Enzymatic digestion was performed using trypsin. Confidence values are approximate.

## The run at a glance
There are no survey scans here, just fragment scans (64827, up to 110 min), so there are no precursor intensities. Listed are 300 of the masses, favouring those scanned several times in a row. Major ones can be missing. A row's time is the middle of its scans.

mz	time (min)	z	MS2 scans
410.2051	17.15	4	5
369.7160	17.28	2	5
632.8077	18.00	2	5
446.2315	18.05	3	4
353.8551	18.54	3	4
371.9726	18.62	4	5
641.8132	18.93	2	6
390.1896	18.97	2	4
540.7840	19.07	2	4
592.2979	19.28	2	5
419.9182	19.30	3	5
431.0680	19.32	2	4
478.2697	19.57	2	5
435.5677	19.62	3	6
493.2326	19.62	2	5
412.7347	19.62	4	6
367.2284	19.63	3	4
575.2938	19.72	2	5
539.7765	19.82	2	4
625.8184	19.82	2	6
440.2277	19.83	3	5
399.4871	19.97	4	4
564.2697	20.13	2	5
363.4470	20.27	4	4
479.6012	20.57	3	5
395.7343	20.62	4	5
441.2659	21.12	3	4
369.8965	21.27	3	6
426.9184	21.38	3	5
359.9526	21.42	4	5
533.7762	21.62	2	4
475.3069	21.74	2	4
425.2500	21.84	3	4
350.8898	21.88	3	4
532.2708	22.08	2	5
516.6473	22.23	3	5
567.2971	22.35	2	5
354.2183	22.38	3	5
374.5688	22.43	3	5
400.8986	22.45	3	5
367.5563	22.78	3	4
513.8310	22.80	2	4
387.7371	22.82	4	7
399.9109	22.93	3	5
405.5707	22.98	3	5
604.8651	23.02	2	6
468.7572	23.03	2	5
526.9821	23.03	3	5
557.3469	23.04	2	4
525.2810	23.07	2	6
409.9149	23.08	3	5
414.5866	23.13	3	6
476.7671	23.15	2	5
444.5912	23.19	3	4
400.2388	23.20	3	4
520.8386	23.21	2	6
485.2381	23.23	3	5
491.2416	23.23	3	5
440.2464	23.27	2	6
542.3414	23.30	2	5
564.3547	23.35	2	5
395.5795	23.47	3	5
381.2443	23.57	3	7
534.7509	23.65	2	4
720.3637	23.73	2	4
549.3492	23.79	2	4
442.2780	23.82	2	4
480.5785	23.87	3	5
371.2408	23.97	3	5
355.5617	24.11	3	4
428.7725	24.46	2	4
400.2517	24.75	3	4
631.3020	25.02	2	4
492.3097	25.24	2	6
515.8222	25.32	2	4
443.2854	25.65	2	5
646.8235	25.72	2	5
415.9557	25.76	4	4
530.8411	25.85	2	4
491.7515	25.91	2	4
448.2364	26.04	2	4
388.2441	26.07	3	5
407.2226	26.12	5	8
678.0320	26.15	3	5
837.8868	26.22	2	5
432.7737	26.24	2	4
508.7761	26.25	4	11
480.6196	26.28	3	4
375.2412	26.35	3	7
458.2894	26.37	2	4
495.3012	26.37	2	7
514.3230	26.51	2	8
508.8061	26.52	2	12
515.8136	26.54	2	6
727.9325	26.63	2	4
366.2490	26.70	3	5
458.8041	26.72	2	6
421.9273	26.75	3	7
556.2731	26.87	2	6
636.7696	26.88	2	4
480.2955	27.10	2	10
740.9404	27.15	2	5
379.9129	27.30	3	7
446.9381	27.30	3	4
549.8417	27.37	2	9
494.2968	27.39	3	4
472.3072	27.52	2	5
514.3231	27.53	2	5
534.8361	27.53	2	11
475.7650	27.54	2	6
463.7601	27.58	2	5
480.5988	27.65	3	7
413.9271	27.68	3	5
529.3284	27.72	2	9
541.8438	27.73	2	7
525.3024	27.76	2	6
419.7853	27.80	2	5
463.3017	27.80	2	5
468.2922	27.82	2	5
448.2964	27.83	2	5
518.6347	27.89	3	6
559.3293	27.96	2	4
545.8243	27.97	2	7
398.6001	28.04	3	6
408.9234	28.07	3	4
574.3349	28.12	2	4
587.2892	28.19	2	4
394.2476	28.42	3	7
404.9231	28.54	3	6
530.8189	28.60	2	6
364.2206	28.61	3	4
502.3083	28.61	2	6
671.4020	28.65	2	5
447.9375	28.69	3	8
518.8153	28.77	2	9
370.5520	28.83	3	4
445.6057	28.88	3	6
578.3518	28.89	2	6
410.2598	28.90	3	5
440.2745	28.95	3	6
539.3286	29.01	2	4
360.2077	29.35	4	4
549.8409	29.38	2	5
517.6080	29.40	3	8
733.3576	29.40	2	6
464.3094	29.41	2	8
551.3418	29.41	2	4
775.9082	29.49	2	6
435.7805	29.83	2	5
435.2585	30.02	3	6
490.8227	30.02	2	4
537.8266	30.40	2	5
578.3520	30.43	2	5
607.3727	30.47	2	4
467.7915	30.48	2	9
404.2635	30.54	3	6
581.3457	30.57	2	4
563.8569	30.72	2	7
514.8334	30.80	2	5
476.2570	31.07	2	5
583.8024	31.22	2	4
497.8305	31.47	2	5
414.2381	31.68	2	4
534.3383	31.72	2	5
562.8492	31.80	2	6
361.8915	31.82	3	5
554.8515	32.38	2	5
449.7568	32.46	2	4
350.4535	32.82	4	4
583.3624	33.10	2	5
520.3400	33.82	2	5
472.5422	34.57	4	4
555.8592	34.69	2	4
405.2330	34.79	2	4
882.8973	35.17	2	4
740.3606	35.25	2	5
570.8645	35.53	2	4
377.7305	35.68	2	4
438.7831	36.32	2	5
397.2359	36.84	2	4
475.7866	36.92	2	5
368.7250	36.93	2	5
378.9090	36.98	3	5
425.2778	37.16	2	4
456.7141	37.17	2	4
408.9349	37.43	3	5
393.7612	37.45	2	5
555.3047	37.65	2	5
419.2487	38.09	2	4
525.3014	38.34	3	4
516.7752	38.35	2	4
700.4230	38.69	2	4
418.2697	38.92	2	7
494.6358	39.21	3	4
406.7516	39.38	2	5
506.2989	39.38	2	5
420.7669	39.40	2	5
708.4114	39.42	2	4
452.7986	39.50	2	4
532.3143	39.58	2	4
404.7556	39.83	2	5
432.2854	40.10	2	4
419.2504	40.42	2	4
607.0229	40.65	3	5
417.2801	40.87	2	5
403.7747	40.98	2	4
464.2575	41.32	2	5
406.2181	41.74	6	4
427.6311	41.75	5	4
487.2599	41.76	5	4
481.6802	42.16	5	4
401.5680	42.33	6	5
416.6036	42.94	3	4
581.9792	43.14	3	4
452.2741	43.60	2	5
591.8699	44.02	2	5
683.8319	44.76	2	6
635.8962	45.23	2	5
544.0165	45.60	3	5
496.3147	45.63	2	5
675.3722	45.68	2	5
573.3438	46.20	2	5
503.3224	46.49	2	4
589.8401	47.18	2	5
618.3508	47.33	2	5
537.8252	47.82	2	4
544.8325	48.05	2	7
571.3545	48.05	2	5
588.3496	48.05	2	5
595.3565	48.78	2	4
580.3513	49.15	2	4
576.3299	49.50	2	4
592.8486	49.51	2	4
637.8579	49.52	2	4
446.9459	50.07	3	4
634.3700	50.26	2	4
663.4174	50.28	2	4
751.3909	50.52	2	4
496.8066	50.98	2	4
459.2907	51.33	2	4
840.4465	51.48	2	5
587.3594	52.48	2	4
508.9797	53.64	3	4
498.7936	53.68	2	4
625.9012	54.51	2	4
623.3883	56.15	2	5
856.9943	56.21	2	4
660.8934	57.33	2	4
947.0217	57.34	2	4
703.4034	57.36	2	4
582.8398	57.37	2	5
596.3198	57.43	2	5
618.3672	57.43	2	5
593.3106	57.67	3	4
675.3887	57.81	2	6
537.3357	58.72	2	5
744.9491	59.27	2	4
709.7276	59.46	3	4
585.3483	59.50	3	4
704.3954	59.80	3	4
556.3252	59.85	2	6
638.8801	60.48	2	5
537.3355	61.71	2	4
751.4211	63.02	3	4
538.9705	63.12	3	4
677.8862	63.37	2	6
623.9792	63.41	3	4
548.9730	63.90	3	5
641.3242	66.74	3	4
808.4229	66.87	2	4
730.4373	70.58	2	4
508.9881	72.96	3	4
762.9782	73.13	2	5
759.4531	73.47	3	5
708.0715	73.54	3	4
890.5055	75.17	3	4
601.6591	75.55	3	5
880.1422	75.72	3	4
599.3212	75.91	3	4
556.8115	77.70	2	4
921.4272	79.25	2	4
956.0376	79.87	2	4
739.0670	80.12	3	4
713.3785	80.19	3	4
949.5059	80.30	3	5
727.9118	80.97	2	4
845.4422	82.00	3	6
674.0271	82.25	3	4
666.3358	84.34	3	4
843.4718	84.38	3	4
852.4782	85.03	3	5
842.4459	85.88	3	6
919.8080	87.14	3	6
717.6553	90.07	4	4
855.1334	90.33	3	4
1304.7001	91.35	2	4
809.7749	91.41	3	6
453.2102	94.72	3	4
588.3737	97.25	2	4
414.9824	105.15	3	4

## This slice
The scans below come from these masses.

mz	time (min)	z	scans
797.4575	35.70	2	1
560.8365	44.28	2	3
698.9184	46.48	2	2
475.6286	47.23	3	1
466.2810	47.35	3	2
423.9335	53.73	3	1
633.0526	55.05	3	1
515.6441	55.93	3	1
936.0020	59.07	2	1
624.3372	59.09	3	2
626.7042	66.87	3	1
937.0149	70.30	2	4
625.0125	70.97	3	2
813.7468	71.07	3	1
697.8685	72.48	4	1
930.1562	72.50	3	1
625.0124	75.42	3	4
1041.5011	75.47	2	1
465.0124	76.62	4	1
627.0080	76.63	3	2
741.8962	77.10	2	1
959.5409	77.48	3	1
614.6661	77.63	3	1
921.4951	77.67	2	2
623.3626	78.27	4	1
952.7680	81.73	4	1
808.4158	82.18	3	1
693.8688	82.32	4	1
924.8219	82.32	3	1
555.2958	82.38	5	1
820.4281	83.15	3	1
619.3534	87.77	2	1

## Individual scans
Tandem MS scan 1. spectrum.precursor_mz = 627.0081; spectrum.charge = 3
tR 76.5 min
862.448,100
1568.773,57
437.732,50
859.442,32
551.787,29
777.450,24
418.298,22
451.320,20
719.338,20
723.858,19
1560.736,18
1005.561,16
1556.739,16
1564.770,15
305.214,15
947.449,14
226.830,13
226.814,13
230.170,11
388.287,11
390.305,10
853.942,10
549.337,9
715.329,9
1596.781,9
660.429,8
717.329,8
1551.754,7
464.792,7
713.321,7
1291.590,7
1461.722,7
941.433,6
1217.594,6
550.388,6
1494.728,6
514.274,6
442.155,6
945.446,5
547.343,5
Matched peaks: 451.320 = y1; 437.732 = y5++; 551.787 = y7++; 1217.594 = y8; 1461.722 = y10; 418.298 = b1; 549.337 = b2; 777.450 = b4; 1005.561 = b6; 390.305 = a1; 305.214 = cleaved tag
Proposed peptide: [TMTpro]-IMIDLDGTENK[TMTpro] plus a sodium ion in place of a proton (+21.982 Da), site not determined - 0.90

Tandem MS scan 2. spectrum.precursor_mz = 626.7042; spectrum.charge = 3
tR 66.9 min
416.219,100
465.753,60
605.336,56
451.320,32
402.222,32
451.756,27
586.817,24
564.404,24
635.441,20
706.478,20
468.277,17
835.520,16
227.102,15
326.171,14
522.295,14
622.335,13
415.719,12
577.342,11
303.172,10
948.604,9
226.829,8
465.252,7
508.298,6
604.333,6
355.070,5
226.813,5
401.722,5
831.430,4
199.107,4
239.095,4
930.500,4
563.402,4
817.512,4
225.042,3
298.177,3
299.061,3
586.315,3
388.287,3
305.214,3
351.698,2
Matched peaks: 451.320 = y1; 564.404 = y2; 635.441 = y3; 706.478 = y4; 835.520 = y5; 948.604 = y6; 468.277 = b1; 605.336 = b2; 303.172 = b2++; 351.698 = b3++; 831.430 = b4; 416.219 = b4++; 930.500 = b5; 465.753 = b5++; 522.295 = b6++; 586.817 = b7++; 622.335 = b8++; 817.512 = y5-H2O; 577.342 = a2; 199.107 = int. PE-CO; 227.102 = int. PE; 326.171 = int. PEV; 305.214 = cleaved tag
Proposed peptide: [TMTpro]-YHPEVIEAALK[TMTpro] - 0.99

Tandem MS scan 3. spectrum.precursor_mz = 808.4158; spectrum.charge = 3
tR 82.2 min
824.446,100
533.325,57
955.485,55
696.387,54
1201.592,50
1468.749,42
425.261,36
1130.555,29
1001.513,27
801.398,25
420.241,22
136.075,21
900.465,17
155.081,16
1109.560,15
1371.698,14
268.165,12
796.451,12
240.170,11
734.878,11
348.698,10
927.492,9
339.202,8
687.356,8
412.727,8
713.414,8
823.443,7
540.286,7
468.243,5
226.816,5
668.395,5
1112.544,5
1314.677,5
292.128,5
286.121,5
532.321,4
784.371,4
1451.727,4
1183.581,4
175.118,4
Matched peaks: 175.118 = y1; 425.261 = y3; 540.286 = y4; 687.356 = y5; 801.398 = y6; 900.465 = y7; 1001.513 = y8; 1130.555 = y9; 1201.592 = y10; 1314.677 = y11; 1371.698 = y12; 1468.749 = y13; 734.878 = y13++; 420.241 = b1; 533.325 = b2; 696.387 = b3; 824.446 = b4; 955.485 = b5; 1109.560 = b7; 784.371 = y6-NH3; 1112.544 = y9-H2O; 1183.581 = y10-H2O; 1451.727 = y13-NH3; 668.395 = a3; 796.451 = a4; 927.492 = a5; 155.081 = int. PG; 268.165 = int. PGI; 286.121 = int. MPG; 292.128 = int. YQ; 339.202 = int. PGIA; 468.243 = int. PGIAE; 136.075 = Imm-Y
Proposed peptide: [TMTpro]-DIYQMPGIAETVNFDHIR - 0.99

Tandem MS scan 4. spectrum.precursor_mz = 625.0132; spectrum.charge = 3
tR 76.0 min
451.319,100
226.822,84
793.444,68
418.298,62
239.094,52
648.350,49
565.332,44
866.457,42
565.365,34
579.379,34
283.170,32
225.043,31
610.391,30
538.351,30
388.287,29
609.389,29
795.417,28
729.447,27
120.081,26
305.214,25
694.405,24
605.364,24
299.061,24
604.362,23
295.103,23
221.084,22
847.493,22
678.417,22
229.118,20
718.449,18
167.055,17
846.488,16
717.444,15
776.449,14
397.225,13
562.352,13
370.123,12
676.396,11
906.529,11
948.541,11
Matched peaks: 451.319 = y1; 565.365 = y2; 694.405 = y3; 418.298 = b1; 565.332 = b2; 678.417 = b3; 793.444 = b4; 906.529 = b5; 676.396 = y3-H2O; 729.447 = b4-CH4SO; 305.214 = cleaved tag
Proposed peptide: [TMTpro]-IM[Oxidation]IDLDGTENK[TMTpro] - 0.99

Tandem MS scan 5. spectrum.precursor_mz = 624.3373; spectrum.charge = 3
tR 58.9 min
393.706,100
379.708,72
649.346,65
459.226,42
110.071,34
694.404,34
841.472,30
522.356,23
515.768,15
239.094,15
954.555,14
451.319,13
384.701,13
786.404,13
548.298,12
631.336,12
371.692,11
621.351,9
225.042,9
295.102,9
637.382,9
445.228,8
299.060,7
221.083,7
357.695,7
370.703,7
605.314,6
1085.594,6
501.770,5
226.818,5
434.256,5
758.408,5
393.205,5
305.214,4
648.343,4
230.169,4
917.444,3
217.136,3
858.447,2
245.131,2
Matched peaks: 451.319 = y1; 522.356 = y2; 637.382 = y3; 694.404 = y4; 841.472 = y5; 954.555 = y6; 1085.594 = y7; 434.256 = b1; 548.298 = b2; 649.346 = b3; 786.404 = b4; 393.706 = b4++; 917.444 = b5; 459.226 = b5++; 515.768 = b6++; 631.336 = b3-H2O; 384.701 = b4-H2O++; 621.351 = a3; 758.408 = a4; 217.136 = int. ML-CO; 245.131 = int. ML; 110.071 = Imm-H; 305.214 = cleaved tag
Proposed peptide: [TMTpro]-ENTHMLFGDAK[TMTpro] - 0.99

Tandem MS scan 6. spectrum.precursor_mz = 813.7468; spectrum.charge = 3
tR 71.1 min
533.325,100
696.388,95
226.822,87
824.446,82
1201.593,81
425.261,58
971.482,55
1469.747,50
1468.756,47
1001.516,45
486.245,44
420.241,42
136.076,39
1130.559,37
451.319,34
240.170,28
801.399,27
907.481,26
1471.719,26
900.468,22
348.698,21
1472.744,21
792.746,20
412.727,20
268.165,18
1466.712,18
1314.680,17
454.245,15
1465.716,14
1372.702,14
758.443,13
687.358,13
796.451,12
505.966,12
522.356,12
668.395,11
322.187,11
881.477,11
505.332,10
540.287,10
Compared with scan 3, this peptide measures about 15.99 Da heavier. Recurring here: that scan's y5, y6, y7, y8, y9, y10, y11 and y13. Shifted by that mass: scan 3's b5 to 971.482.
Matched peaks: 425.261 = y3; 540.287 = y4; 687.358 = y5; 801.399 = y6; 900.468 = y7; 1001.516 = y8; 1130.559 = y9; 1201.593 = y10; 1314.680 = y11; 1468.756 = y13; 420.241 = b1; 533.325 = b2; 696.388 = b3; 824.446 = b4; 971.482 = b5; 907.481 = b5-CH4SO; 505.332 = a2; 668.395 = a3; 796.451 = a4; 268.165 = int. PGI; 136.076 = Imm-Y; 1469.747 = y13 isotope
Proposed peptide: [TMTpro]-DIYQM[Oxidation]PGIAETVNFDHIR - 0.99

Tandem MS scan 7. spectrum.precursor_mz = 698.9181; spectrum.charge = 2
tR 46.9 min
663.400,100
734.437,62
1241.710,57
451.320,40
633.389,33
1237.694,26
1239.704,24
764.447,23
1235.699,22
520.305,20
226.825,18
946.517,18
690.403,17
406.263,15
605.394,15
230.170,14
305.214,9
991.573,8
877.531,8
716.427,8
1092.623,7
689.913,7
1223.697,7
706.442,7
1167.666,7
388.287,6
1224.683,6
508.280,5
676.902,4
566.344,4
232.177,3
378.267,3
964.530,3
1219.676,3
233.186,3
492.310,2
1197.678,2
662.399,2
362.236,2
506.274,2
Matched peaks: 451.320 = y1; 566.344 = y2; 663.400 = y3; 764.447 = y4; 877.531 = y5; 991.573 = y6; 406.263 = b1; 520.305 = b2; 633.389 = b3; 734.437 = b4; 946.517 = b6; 716.427 = b4-H2O; 378.267 = a1; 492.310 = a2; 605.394 = a3; 706.442 = a4; 689.913 = precursor-H2O++; 690.403 = precursor-NH3++; 305.214 = cleaved tag
Proposed peptide: [TMTpro]-TNLTPDK[TMTpro] - 0.99

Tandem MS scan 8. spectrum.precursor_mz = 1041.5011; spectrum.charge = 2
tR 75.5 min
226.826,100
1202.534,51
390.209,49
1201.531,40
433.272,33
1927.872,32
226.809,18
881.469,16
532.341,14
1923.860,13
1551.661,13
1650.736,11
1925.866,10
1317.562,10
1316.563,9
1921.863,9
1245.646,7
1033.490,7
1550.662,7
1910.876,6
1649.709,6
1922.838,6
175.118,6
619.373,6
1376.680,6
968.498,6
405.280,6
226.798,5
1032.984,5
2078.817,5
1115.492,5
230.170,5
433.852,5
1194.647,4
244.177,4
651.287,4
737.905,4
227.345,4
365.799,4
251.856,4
Matched peaks: 175.118 = y1; 390.209 = y4; 1201.531 = y11; 1316.563 = y12; 1550.662 = y14; 433.272 = b1; 532.341 = b2; 619.373 = b3; 881.469 = b5; 968.498 = b6; 405.280 = a1; 1032.984 = precursor-NH3++; 1033.490 = precursor-NH3++ isotope; 1202.534 = y11 isotope; 1317.562 = y12 isotope
Proposed peptide: [TMTpro]-QVSFN[Deamidated]SIYMMADSGAR - 0.99

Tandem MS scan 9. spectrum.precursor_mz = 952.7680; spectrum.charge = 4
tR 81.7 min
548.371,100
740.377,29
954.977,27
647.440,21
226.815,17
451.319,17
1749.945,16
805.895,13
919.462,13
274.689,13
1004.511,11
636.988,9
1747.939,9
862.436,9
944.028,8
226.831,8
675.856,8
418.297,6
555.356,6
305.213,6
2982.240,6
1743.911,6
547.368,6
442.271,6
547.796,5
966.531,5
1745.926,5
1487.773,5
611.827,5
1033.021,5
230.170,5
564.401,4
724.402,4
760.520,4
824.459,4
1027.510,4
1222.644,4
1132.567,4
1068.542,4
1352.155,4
Matched peaks: 451.319 = y1; 548.371 = y2; 274.689 = y2++; 647.440 = y3; 760.520 = y4; 442.271 = b1; 555.356 = b2; 824.459 = b5; 966.531 = b7; 547.796 = b8++; 1222.644 = b9; 611.827 = b9++; 675.856 = b10++; 740.377 = b11++; 805.895 = b12++; 862.436 = b13++; 919.462 = b14++; 954.977 = b15++; 1004.511 = b16++; 1033.021 = b17++; 1068.542 = b18++; 1132.567 = b19++; 305.213 = cleaved tag
Proposed peptide: [TMTpro]-HIGPDAAQQQEMLNAVGAQSLNALTGQIVPK[TMTpro] - 0.99

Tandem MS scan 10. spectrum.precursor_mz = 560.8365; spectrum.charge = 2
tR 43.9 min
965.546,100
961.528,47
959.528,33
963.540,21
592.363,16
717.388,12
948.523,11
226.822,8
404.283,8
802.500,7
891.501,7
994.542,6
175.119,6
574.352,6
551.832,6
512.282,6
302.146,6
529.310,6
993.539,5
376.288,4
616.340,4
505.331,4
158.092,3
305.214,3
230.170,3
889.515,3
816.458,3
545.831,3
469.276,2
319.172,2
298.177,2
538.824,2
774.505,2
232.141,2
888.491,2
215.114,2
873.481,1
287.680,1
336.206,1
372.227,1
Matched peaks: 175.119 = y1; 232.141 = y2; 319.172 = y3; 529.310 = y5; 616.340 = y6; 717.388 = y7; 404.283 = b1; 505.331 = b2; 592.363 = b3; 802.500 = b5; 158.092 = y1-NH3; 215.114 = y2-NH3; 302.146 = y3-NH3; 512.282 = y5-NH3; 574.352 = b3-H2O; 376.288 = a1; 774.505 = a5; 551.832 = precursor-H2O++; 298.177 = int. SPI; 305.214 = cleaved tag
Proposed peptide: [TMTpro]-VTSPISGR - 0.99

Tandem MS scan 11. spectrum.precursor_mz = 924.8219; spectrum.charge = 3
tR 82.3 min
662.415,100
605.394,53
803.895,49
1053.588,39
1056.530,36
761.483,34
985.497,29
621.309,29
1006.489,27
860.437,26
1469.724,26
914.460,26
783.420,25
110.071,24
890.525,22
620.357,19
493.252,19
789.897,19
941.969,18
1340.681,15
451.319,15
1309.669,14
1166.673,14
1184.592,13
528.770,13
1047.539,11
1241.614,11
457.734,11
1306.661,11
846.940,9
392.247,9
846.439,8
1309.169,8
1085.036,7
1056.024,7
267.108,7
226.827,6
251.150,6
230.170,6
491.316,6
Matched peaks: 451.319 = y1; 605.394 = y3; 662.415 = y4; 761.483 = y5; 890.525 = y6; 1053.588 = y7; 1166.673 = y8; 392.247 = b1; 491.316 = b2; 620.357 = b3; 783.420 = b4; 914.460 = b5; 985.497 = b6; 1056.530 = b7; 1184.592 = b8; 1241.614 = b9; 1340.681 = b10; 1469.724 = b11; 803.895 = b12++; 860.437 = b13++; 941.969 = b14++; 1006.489 = b15++; 1056.024 = b16++; 251.150 = int. HL; 267.108 = int. EH; 110.071 = Imm-H
Proposed peptide: [TMTpro]-SVEYMAAQGVEHLYEVGPGK[TMTpro] - 0.99

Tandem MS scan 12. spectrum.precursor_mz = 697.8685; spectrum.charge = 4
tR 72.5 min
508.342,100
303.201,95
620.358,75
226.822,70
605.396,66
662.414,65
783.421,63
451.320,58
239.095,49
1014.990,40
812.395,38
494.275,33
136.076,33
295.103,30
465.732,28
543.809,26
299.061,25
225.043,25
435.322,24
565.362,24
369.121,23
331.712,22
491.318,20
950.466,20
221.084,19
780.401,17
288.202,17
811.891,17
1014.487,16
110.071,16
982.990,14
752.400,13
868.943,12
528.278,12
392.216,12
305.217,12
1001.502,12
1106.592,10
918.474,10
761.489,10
Relative to scan 11, this peptide measures about 16.00 Da heavier. The peaks in common include that scan's b2, b3, b4, y1, y3, y4 and y5. Shifted by that mass, divided by the ion's charge: scan 11's b6 to 1001.502, b12++ to 811.891, b15++ to 1014.487.
Matched peaks: 451.320 = y1; 508.342 = y2; 605.396 = y3; 303.201 = y3++; 662.414 = y4; 331.712 = y4++; 761.489 = y5; 491.318 = b2; 620.358 = b3; 783.421 = b4; 1001.502 = b6; 811.891 = b12++; 1014.487 = b15++; 110.071 = Imm-H; 136.076 = Imm-Y; 305.217 = cleaved tag
Proposed peptide: [TMTpro]-SVEYM[Oxidation]AAQGVEHLYEVGPGK[TMTpro] - 0.99

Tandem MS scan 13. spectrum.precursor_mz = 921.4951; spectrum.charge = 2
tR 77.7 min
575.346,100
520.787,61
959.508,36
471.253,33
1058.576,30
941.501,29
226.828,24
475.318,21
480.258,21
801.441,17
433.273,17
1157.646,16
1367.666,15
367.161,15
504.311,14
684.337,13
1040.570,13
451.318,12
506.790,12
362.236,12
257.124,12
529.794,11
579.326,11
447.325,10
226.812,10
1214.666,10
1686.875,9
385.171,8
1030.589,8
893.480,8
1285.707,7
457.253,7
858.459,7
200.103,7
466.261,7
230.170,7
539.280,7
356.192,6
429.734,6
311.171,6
Matched peaks: 451.318 = y1; 1367.666 = y9; 684.337 = y9++; 362.236 = b1; 475.318 = b2; 447.325 = a2
Proposed peptide: [TMTpro]-GLPPEMMEMAK[TMTpro] - 0.90

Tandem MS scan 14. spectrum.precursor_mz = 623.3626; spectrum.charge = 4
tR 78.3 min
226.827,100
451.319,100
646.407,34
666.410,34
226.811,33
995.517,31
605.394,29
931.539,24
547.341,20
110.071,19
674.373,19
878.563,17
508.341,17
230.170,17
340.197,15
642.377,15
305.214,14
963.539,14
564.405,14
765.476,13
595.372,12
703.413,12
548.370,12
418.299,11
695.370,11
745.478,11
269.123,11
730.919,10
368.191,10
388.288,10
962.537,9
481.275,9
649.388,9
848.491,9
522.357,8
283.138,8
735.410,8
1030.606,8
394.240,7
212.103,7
Matched peaks: 451.319 = y1; 674.373 = y6++; 730.919 = y7++; 418.299 = b1; 547.341 = b2; 646.407 = b3; 745.478 = b4; 931.539 = b6; 1030.606 = b7; 649.388 = y3-CH4SO; 695.370 = y3-H2O; 642.377 = y6-CH4SO++; 963.539 = y12-H2O++; 305.214 = cleaved tag
Proposed peptide: [TMTpro]-IEVVGEVISDK[TMTpro]M[Oxidation]DK[TMTpro] - 0.99

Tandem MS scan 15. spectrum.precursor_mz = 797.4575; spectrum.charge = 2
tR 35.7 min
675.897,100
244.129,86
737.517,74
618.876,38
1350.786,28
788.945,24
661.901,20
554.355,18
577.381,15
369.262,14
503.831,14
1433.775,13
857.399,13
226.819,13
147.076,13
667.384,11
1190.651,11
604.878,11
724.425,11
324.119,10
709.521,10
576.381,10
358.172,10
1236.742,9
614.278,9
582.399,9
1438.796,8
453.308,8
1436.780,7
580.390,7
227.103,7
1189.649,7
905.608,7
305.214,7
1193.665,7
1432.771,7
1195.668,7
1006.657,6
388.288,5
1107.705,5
Matched peaks: 147.076 = y1; 244.129 = y2; 358.172 = y3; 857.399 = y8; 737.517 = b1; 905.608 = b3; 1006.657 = b4; 503.831 = b4++; 1107.705 = b5; 554.355 = b5++; 1236.742 = b6; 618.876 = b6++; 1350.786 = b7; 675.897 = b7++; 724.425 = b8++; 227.103 = y2-NH3; 667.384 = b7-NH3++; 709.521 = a1; 788.945 = precursor-NH3++; 614.278 = int. PATTEN; 305.214 = cleaved tag
Proposed peptide: [TMTpro]-K[TMTpro]PATTENPQ - 0.99

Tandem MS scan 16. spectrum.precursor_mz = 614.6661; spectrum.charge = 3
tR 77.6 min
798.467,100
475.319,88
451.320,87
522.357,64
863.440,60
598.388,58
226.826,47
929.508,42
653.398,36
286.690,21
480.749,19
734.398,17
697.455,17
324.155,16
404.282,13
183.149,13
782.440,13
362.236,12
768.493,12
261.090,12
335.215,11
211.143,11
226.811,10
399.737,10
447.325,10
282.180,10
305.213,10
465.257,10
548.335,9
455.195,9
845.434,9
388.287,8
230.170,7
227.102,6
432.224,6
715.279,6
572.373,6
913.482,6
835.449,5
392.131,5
The same neutral mass as scan 13, in a different charge state and at about the same time. Shared peaks include that scan's b1, b2 and y1.
Matched peaks: 451.320 = y1; 522.357 = y2; 653.398 = y3; 782.440 = y4; 913.482 = y5; 362.236 = b1; 475.319 = b2; 572.373 = b3; 798.467 = b5; 929.508 = b6; 447.325 = a2; 183.149 = int. LP-CO; 211.143 = int. LP; 227.102 = int. PE; 261.090 = int. EM; 324.155 = int. PPE; 392.131 = int. EMM; 455.195 = int. PPEM; 715.279 = int. PPEMME; 305.213 = cleaved tag
Proposed peptide: [TMTpro]-GLPPEMMEMAK[TMTpro] - 0.99

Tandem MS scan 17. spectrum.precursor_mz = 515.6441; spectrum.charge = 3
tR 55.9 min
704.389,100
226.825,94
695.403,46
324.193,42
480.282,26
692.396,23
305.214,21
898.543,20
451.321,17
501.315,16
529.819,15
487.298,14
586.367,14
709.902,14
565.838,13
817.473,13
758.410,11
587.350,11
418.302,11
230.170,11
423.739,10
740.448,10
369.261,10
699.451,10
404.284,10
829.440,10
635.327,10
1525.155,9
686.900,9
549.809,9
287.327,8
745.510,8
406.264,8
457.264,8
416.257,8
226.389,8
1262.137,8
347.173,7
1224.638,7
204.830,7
Matched peaks: 416.257 = y3; 487.298 = y4; 586.367 = y5; 699.451 = y6; 898.543 = y9; 324.193 = b3++; 423.739 = b6++; 480.282 = b7++; 529.819 = b8++; 758.410 = b5-NH3; 829.440 = b6-NH3; 305.214 = cleaved tag
Proposed peptide: [TMTpro]-RADAGAIVAQLR - 0.90

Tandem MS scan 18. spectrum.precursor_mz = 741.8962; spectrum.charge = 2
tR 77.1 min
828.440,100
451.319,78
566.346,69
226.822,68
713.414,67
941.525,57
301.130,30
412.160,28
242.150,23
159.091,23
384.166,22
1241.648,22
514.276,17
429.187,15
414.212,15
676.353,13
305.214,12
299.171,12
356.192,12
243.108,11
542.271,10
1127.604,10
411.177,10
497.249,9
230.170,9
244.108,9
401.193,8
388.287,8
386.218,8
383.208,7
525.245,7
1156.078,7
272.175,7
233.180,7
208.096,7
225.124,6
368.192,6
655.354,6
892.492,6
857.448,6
Matched peaks: 451.319 = y1; 566.346 = y2; 713.414 = y3; 828.440 = y4; 941.525 = y5; 1127.604 = y6; 1241.648 = y8; 242.150 = b2; 299.171 = b3; 356.192 = b4; 542.271 = b5; 655.354 = b6; 676.353 = y9-H2O++; 225.124 = b2-NH3; 525.245 = b5-NH3; 514.276 = a5; 243.108 = int. QGG; 244.108 = int. GW; 301.130 = int. GGW; 414.212 = int. GGWL; 429.187 = int. QGGW; 159.091 = Imm-W; 305.214 = cleaved tag
Proposed peptide: IQGGWLDFDK[TMTpro] - 0.99

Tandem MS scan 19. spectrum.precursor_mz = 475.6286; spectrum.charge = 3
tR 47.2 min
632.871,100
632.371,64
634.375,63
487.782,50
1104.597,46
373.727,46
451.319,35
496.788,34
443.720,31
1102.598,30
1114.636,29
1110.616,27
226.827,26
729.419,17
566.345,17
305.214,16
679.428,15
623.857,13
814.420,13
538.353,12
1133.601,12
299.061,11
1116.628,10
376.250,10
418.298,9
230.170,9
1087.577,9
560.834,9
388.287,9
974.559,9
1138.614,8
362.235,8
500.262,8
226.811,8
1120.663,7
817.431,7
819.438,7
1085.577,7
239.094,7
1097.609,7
Matched peaks: 451.319 = y1; 566.345 = y2; 679.428 = y3; 418.298 = b1; 373.727 = b4++; 974.559 = b6; 487.782 = b6++; 729.419 = b4-NH3; 305.214 = cleaved tag
Proposed peptide: [TMTpro]-LRGDLDK[TMTpro] - 0.65 or [TMTpro]-GVERLDK[TMTpro] - 0.30
The evidence is split between these peptides.

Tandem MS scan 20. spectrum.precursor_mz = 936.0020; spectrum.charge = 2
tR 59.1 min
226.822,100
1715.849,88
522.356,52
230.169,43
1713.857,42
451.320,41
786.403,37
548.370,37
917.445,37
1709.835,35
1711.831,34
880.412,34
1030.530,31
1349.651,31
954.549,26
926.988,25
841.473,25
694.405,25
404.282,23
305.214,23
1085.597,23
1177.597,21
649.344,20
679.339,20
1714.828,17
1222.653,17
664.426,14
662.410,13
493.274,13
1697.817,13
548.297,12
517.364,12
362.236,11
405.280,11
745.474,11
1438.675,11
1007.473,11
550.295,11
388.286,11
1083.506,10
Same neutral mass as scan 5, in a different charge state and at about the same time. The peaks in common include that scan's b4, b5, y1, y2, y4, y5, y6 and y7.
Matched peaks: 451.320 = y1; 522.356 = y2; 694.405 = y4; 841.473 = y5; 954.549 = y6; 1085.597 = y7; 1222.653 = y8; 548.297 = b2; 649.344 = b3; 786.403 = b4; 917.445 = b5; 1030.530 = b6; 1177.597 = b7; 1349.651 = b9; 926.988 = precursor-H2O++; 305.214 = cleaved tag
Proposed peptide: [TMTpro]-ENTHMLFGDAK[TMTpro] - 0.99

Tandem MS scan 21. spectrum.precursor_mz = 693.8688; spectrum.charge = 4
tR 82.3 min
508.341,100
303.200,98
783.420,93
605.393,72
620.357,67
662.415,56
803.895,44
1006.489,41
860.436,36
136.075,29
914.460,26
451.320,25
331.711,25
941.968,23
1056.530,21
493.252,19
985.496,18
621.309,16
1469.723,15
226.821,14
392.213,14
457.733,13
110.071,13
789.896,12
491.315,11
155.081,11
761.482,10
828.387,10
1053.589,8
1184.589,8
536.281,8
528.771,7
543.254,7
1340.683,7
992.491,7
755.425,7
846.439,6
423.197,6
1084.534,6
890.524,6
The same neutral mass as scan 11, at another charge and at about the same time. Shared peaks include that scan's b14++, b15++, y1, y3, y4, y5, y6 and y7.
Matched peaks: 451.320 = y1; 508.341 = y2; 605.393 = y3; 303.200 = y3++; 662.415 = y4; 331.711 = y4++; 761.482 = y5; 890.524 = y6; 1053.589 = y7; 491.315 = b2; 620.357 = b3; 783.420 = b4; 914.460 = b5; 985.496 = b6; 1056.530 = b7; 1184.589 = b8; 1340.683 = b10; 1469.723 = b11; 803.895 = b12++; 860.436 = b13++; 941.968 = b14++; 1006.489 = b15++; 1084.534 = b17++; 755.425 = a4; 155.081 = int. GP; 423.197 = int. GVEH; 543.254 = int. EHLY; 110.071 = Imm-H; 136.075 = Imm-Y
Proposed peptide: [TMTpro]-SVEYMAAQGVEHLYEVGPGK[TMTpro] - 0.99

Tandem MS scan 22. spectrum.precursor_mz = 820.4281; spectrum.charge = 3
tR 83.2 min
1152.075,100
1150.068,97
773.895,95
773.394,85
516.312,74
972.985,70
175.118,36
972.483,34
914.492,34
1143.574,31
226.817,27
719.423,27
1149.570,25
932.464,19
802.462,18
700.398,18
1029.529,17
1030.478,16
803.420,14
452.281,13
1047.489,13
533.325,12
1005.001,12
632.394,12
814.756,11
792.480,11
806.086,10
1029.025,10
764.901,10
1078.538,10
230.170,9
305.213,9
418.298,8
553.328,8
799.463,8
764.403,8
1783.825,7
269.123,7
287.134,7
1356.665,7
Matched peaks: 175.118 = y1; 516.312 = y4; 803.420 = y7; 932.464 = y8; 1047.489 = y9; 773.394 = y14++; 452.281 = b1; 553.328 = b2; 700.398 = b3; 799.463 = b4; 914.492 = b5; 764.403 = b11++; 972.483 = b15++; 1029.025 = b16++; 287.134 = y2-NH3; 1356.665 = y12-NH3; 814.756 = precursor-NH3+++; 305.213 = cleaved tag; 764.901 = b11++ isotope; 773.895 = y14++ isotope; 972.985 = b15++ isotope; 1029.529 = b16++ isotope
Proposed peptide: [TMTpro]-FTFVDTAGLRDEATDLVER - 0.99

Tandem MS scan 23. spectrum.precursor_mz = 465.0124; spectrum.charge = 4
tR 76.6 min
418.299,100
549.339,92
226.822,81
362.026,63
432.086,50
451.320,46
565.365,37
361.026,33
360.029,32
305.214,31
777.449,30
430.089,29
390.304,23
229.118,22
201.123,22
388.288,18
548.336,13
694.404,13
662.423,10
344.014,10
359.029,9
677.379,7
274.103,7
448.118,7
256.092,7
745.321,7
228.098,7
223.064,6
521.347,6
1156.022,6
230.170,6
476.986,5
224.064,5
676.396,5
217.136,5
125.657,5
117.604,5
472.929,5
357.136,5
Compared with scan 4, the neutral mass is about 16.00 Da lighter. The peaks in common include scan 4's b1, y1, y2 and y3. Shifted by that mass: that scan's b2 to 549.339, b3 to 662.423, b4 to 777.449.
Matched peaks: 451.320 = y1; 565.365 = y2; 694.404 = y3; 418.299 = b1; 549.339 = b2; 662.423 = b3; 777.449 = b4; 548.336 = y2-NH3; 676.396 = y3-H2O; 677.379 = y3-NH3; 390.304 = a1; 521.347 = a2; 201.123 = int. ID-CO; 229.118 = int. ID; 256.092 = int. DGT-H2O; 274.103 = int. DGT; 305.214 = cleaved tag
Proposed peptide: [TMTpro]-IMIDLDGTENK[TMTpro] - 0.99

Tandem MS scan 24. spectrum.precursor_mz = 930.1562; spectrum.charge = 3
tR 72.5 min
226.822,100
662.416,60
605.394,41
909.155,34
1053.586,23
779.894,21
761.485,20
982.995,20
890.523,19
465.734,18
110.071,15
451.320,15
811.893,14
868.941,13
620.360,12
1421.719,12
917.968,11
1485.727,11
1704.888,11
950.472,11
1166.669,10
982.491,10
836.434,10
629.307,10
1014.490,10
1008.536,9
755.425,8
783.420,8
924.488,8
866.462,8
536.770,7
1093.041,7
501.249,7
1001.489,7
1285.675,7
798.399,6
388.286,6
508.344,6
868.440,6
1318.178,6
Same neutral mass as scan 12, in a different charge state and at about the same time. The peaks in common include scan 12's b6, b12++, b15++, y1, y2, y3, y4 and y5.
Matched peaks: 451.320 = y1; 508.344 = y2; 605.394 = y3; 662.416 = y4; 761.485 = y5; 890.523 = y6; 1053.586 = y7; 1166.669 = y8; 620.360 = b3; 783.420 = b4; 1001.489 = b6; 1485.727 = b11; 811.893 = b12++; 868.440 = b13++; 1014.490 = b15++; 866.462 = b5-CH4SO; 1008.536 = b7-CH4SO; 1421.719 = b11-CH4SO; 755.425 = a4; 924.488 = precursor-NH3+++; 110.071 = Imm-H; 868.941 = b13++ isotope
Proposed peptide: [TMTpro]-SVEYM[Oxidation]AAQGVEHLYEVGPGK[TMTpro] - 0.99

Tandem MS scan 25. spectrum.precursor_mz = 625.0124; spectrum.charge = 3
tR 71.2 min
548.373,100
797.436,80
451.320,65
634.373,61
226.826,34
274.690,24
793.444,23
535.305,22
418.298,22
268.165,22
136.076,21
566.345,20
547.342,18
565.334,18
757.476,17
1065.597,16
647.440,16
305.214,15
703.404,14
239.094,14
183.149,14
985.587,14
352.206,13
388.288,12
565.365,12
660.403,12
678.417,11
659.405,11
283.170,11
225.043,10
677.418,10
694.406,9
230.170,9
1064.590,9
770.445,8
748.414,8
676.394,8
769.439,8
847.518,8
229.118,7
The same precursor as scan 4, but 5 min earlier. Recurring here: scan 4's b1, b2, b3, b4, y1, y2 and y3.
Matched peaks: 451.320 = y1; 565.365 = y2; 694.406 = y3; 418.298 = b1; 565.334 = b2; 678.417 = b3; 793.444 = b4; 676.394 = y3-H2O; 660.403 = b3-H2O; 305.214 = cleaved tag
Proposed peptide: [TMTpro]-IM[Oxidation]IDLDGTENK[TMTpro] - 0.99

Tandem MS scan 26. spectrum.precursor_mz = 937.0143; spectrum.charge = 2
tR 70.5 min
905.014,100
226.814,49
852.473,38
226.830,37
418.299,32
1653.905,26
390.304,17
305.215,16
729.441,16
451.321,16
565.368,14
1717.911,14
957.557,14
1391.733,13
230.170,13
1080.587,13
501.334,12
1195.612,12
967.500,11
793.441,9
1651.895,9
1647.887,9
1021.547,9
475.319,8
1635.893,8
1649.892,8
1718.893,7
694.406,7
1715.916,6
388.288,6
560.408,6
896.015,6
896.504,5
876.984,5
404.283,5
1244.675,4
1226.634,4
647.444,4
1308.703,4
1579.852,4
The same neutral mass as scan 25, in a different charge state. The peaks in common include that scan's b1, b4, y1, y2 and y3.
Matched peaks: 451.321 = y1; 565.368 = y2; 694.406 = y3; 852.473 = y5; 967.500 = y6; 1080.587 = y7; 1195.612 = y8; 1308.703 = y9; 418.299 = b1; 793.441 = b4; 1021.547 = b6; 1391.733 = y10-CH4SO; 501.334 = b2-CH4SO; 957.557 = b6-CH4SO; 1244.675 = b9-CH4SO; 390.304 = a1; 905.014 = precursor-CH4SO++; 305.215 = cleaved tag
Proposed peptide: [TMTpro]-IM[Oxidation]IDLDGTENK[TMTpro] - 0.99

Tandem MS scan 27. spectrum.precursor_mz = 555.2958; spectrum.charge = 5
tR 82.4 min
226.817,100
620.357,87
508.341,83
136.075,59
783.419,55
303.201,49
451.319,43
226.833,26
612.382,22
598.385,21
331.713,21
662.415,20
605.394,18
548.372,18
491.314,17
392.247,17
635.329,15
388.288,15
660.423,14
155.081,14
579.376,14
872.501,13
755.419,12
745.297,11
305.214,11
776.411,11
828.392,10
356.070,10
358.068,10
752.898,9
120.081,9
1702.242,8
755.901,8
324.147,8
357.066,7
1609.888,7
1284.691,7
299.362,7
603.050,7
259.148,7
Same neutral mass as scan 11, in a different charge state and at about the same time. Recurring here: that scan's b1, b2, b3, b4, y1, y3 and y4.
Matched peaks: 451.319 = y1; 508.341 = y2; 605.394 = y3; 303.201 = y3++; 662.415 = y4; 331.713 = y4++; 392.247 = b1; 491.314 = b2; 620.357 = b3; 783.419 = b4; 155.081 = int. GP; 136.075 = Imm-Y; 305.214 = cleaved tag
Proposed peptide: [TMTpro]-SVEYMAAQGVEHLYEVGPGK[TMTpro] - 0.90

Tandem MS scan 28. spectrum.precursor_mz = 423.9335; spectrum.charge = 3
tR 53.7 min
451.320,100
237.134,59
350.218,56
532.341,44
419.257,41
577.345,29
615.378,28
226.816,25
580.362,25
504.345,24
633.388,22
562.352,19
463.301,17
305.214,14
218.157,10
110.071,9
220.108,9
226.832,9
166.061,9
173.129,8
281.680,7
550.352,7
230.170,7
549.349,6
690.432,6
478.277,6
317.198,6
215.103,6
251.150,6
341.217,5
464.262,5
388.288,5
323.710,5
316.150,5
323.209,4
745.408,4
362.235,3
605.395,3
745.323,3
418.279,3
Matched peaks: -
Proposed peptide: unassigned

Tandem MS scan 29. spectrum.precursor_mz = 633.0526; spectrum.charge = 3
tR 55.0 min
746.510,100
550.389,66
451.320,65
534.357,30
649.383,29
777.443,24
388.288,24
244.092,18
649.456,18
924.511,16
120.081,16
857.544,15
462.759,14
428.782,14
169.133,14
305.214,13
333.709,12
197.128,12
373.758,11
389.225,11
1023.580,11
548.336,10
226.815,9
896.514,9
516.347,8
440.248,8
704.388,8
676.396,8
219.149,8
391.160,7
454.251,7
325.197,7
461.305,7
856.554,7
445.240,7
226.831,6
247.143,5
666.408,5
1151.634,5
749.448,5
Matched peaks: 451.320 = y1; 550.389 = y2; 649.456 = y3; 746.510 = y4; 373.758 = y4++; 534.357 = b2; 649.383 = b3; 325.197 = b3++; 777.443 = b4; 389.225 = b4++; 924.511 = b5; 462.759 = b5++; 1023.580 = b6; 1151.634 = b7; 857.544 = y5-NH3; 516.347 = b2-H2O; 749.448 = a4; 896.514 = a5; 169.133 = int. PV-CO; 197.128 = int. PV; 219.149 = int. FV-CO; 244.092 = int. DQ; 247.143 = int. FV; 391.160 = int. DQF; 548.336 = int. K[TMTpro]D; 676.396 = int. K[TMTpro]DQ; 120.081 = Imm-F; 305.214 = cleaved tag
Proposed peptide: TK[TMTpro]DQFVQPVVK[TMTpro] - 0.99

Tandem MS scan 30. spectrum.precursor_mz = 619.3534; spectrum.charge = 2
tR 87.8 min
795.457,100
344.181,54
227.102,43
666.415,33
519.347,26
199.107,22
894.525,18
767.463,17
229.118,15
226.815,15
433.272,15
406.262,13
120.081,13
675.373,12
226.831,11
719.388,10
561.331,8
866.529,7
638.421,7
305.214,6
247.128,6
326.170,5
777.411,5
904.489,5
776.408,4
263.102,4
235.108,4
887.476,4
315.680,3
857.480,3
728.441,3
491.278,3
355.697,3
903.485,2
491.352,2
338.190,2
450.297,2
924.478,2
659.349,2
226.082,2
Matched peaks: 247.128 = y2; 344.181 = y3; 406.262 = b1; 519.347 = b2; 666.415 = b3; 795.457 = b4; 894.525 = b5; 229.118 = y2-H2O; 326.170 = y3-H2O; 491.352 = a2; 638.421 = a3; 767.463 = a4; 866.529 = a5; 199.107 = int. PE-CO; 227.102 = int. PE; 120.081 = Imm-F; 305.214 = cleaved tag
Proposed peptide: [TMTpro]-TLFEVPEV - 0.99
Probably co-isolated: [TMTpro]-GELDPALENLAAALR (3+), giving 491.278 = b2; 719.388 = b4; 728.441 = y7; 857.480 = y8; 887.476 = b6

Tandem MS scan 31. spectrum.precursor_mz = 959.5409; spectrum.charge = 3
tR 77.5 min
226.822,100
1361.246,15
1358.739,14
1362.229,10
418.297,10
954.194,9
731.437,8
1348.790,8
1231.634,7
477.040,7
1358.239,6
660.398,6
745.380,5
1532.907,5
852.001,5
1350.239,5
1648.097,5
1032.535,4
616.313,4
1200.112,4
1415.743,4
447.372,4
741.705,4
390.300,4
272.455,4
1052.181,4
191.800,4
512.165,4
Matched peaks: 1348.790 = y9; 1532.907 = y11; 852.001 = y13++; 418.297 = b1; 660.398 = b3; 731.437 = b4; 1032.535 = b7; 1231.634 = b10; 1415.743 = b12; 390.300 = a1
Proposed peptide: [TMTpro]-INQAADDAAGLAISENLK[TMTpro]GQIR - 0.90

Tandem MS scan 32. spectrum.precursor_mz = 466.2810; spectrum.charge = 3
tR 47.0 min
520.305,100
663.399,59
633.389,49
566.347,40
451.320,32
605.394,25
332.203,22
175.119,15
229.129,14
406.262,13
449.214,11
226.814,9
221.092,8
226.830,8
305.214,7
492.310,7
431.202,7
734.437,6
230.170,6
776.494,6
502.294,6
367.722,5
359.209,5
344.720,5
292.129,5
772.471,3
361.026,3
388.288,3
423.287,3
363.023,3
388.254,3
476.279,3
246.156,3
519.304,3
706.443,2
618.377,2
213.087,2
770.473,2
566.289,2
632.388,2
The same neutral mass as scan 7, at another charge and at about the same time. Shared peaks include that scan's b1, b2, b3, b4, y1, y2 and y3.
Matched peaks: 451.320 = y1; 566.347 = y2; 663.399 = y3; 332.203 = y3++; 406.262 = b1; 520.305 = b2; 633.389 = b3; 734.437 = b4; 502.294 = b2-H2O; 492.310 = a2; 605.394 = a3; 706.443 = a4; 213.087 = int. PD; 305.214 = cleaved tag
Proposed peptide: [TMTpro]-TNLTPDK[TMTpro] - 0.99

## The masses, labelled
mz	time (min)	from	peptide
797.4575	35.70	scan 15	[TMTpro]-K[TMTpro]PATTENPQ
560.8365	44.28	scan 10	[TMTpro]-VTSPISGR
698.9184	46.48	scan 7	[TMTpro]-TNLTPDK[TMTpro]
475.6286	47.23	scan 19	[TMTpro]-LRGDLDK[TMTpro] (uncertain)
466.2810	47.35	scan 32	[TMTpro]-TNLTPDK[TMTpro]
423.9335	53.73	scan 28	not assigned
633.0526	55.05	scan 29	TK[TMTpro]DQFVQPVVK[TMTpro]
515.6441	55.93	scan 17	[TMTpro]-RADAGAIVAQLR
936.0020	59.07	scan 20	[TMTpro]-ENTHMLFGDAK[TMTpro]
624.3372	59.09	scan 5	[TMTpro]-ENTHMLFGDAK[TMTpro]
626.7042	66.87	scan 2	[TMTpro]-YHPEVIEAALK[TMTpro]
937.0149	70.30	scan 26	[TMTpro]-IM[Oxidation]IDLDGTENK[TMTpro]
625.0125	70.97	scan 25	[TMTpro]-IM[Oxidation]IDLDGTENK[TMTpro]
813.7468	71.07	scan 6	[TMTpro]-DIYQM[Oxidation]PGIAETVNFDHIR
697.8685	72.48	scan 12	[TMTpro]-SVEYM[Oxidation]AAQGVEHLYEVGPGK[TMTpro]
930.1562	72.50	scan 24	[TMTpro]-SVEYM[Oxidation]AAQGVEHLYEVGPGK[TMTpro]
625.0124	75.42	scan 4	[TMTpro]-IM[Oxidation]IDLDGTENK[TMTpro]
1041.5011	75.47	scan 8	[TMTpro]-QVSFN[Deamidated]SIYMMADSGAR
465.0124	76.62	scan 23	[TMTpro]-IMIDLDGTENK[TMTpro]
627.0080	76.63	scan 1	[TMTpro]-IMIDLDGTENK[TMTpro] with a sodium ion in place of a proton (+21.982 Da); the site is not settled
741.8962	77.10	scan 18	IQGGWLDFDK[TMTpro]
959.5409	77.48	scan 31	[TMTpro]-INQAADDAAGLAISENLK[TMTpro]GQIR
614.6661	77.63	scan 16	[TMTpro]-GLPPEMMEMAK[TMTpro]
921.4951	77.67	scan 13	[TMTpro]-GLPPEMMEMAK[TMTpro]
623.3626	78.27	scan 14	[TMTpro]-IEVVGEVISDK[TMTpro]M[Oxidation]DK[TMTpro]
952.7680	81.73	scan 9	[TMTpro]-HIGPDAAQQQEMLNAVGAQSLNALTGQIVPK[TMTpro]
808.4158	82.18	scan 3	[TMTpro]-DIYQMPGIAETVNFDHIR
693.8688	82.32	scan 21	[TMTpro]-SVEYMAAQGVEHLYEVGPGK[TMTpro]
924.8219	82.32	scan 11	[TMTpro]-SVEYMAAQGVEHLYEVGPGK[TMTpro]
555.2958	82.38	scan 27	[TMTpro]-SVEYMAAQGVEHLYEVGPGK[TMTpro]
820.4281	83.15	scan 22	[TMTpro]-FTFVDTAGLRDEATDLVER
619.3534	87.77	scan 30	[TMTpro]-TLFEVPEV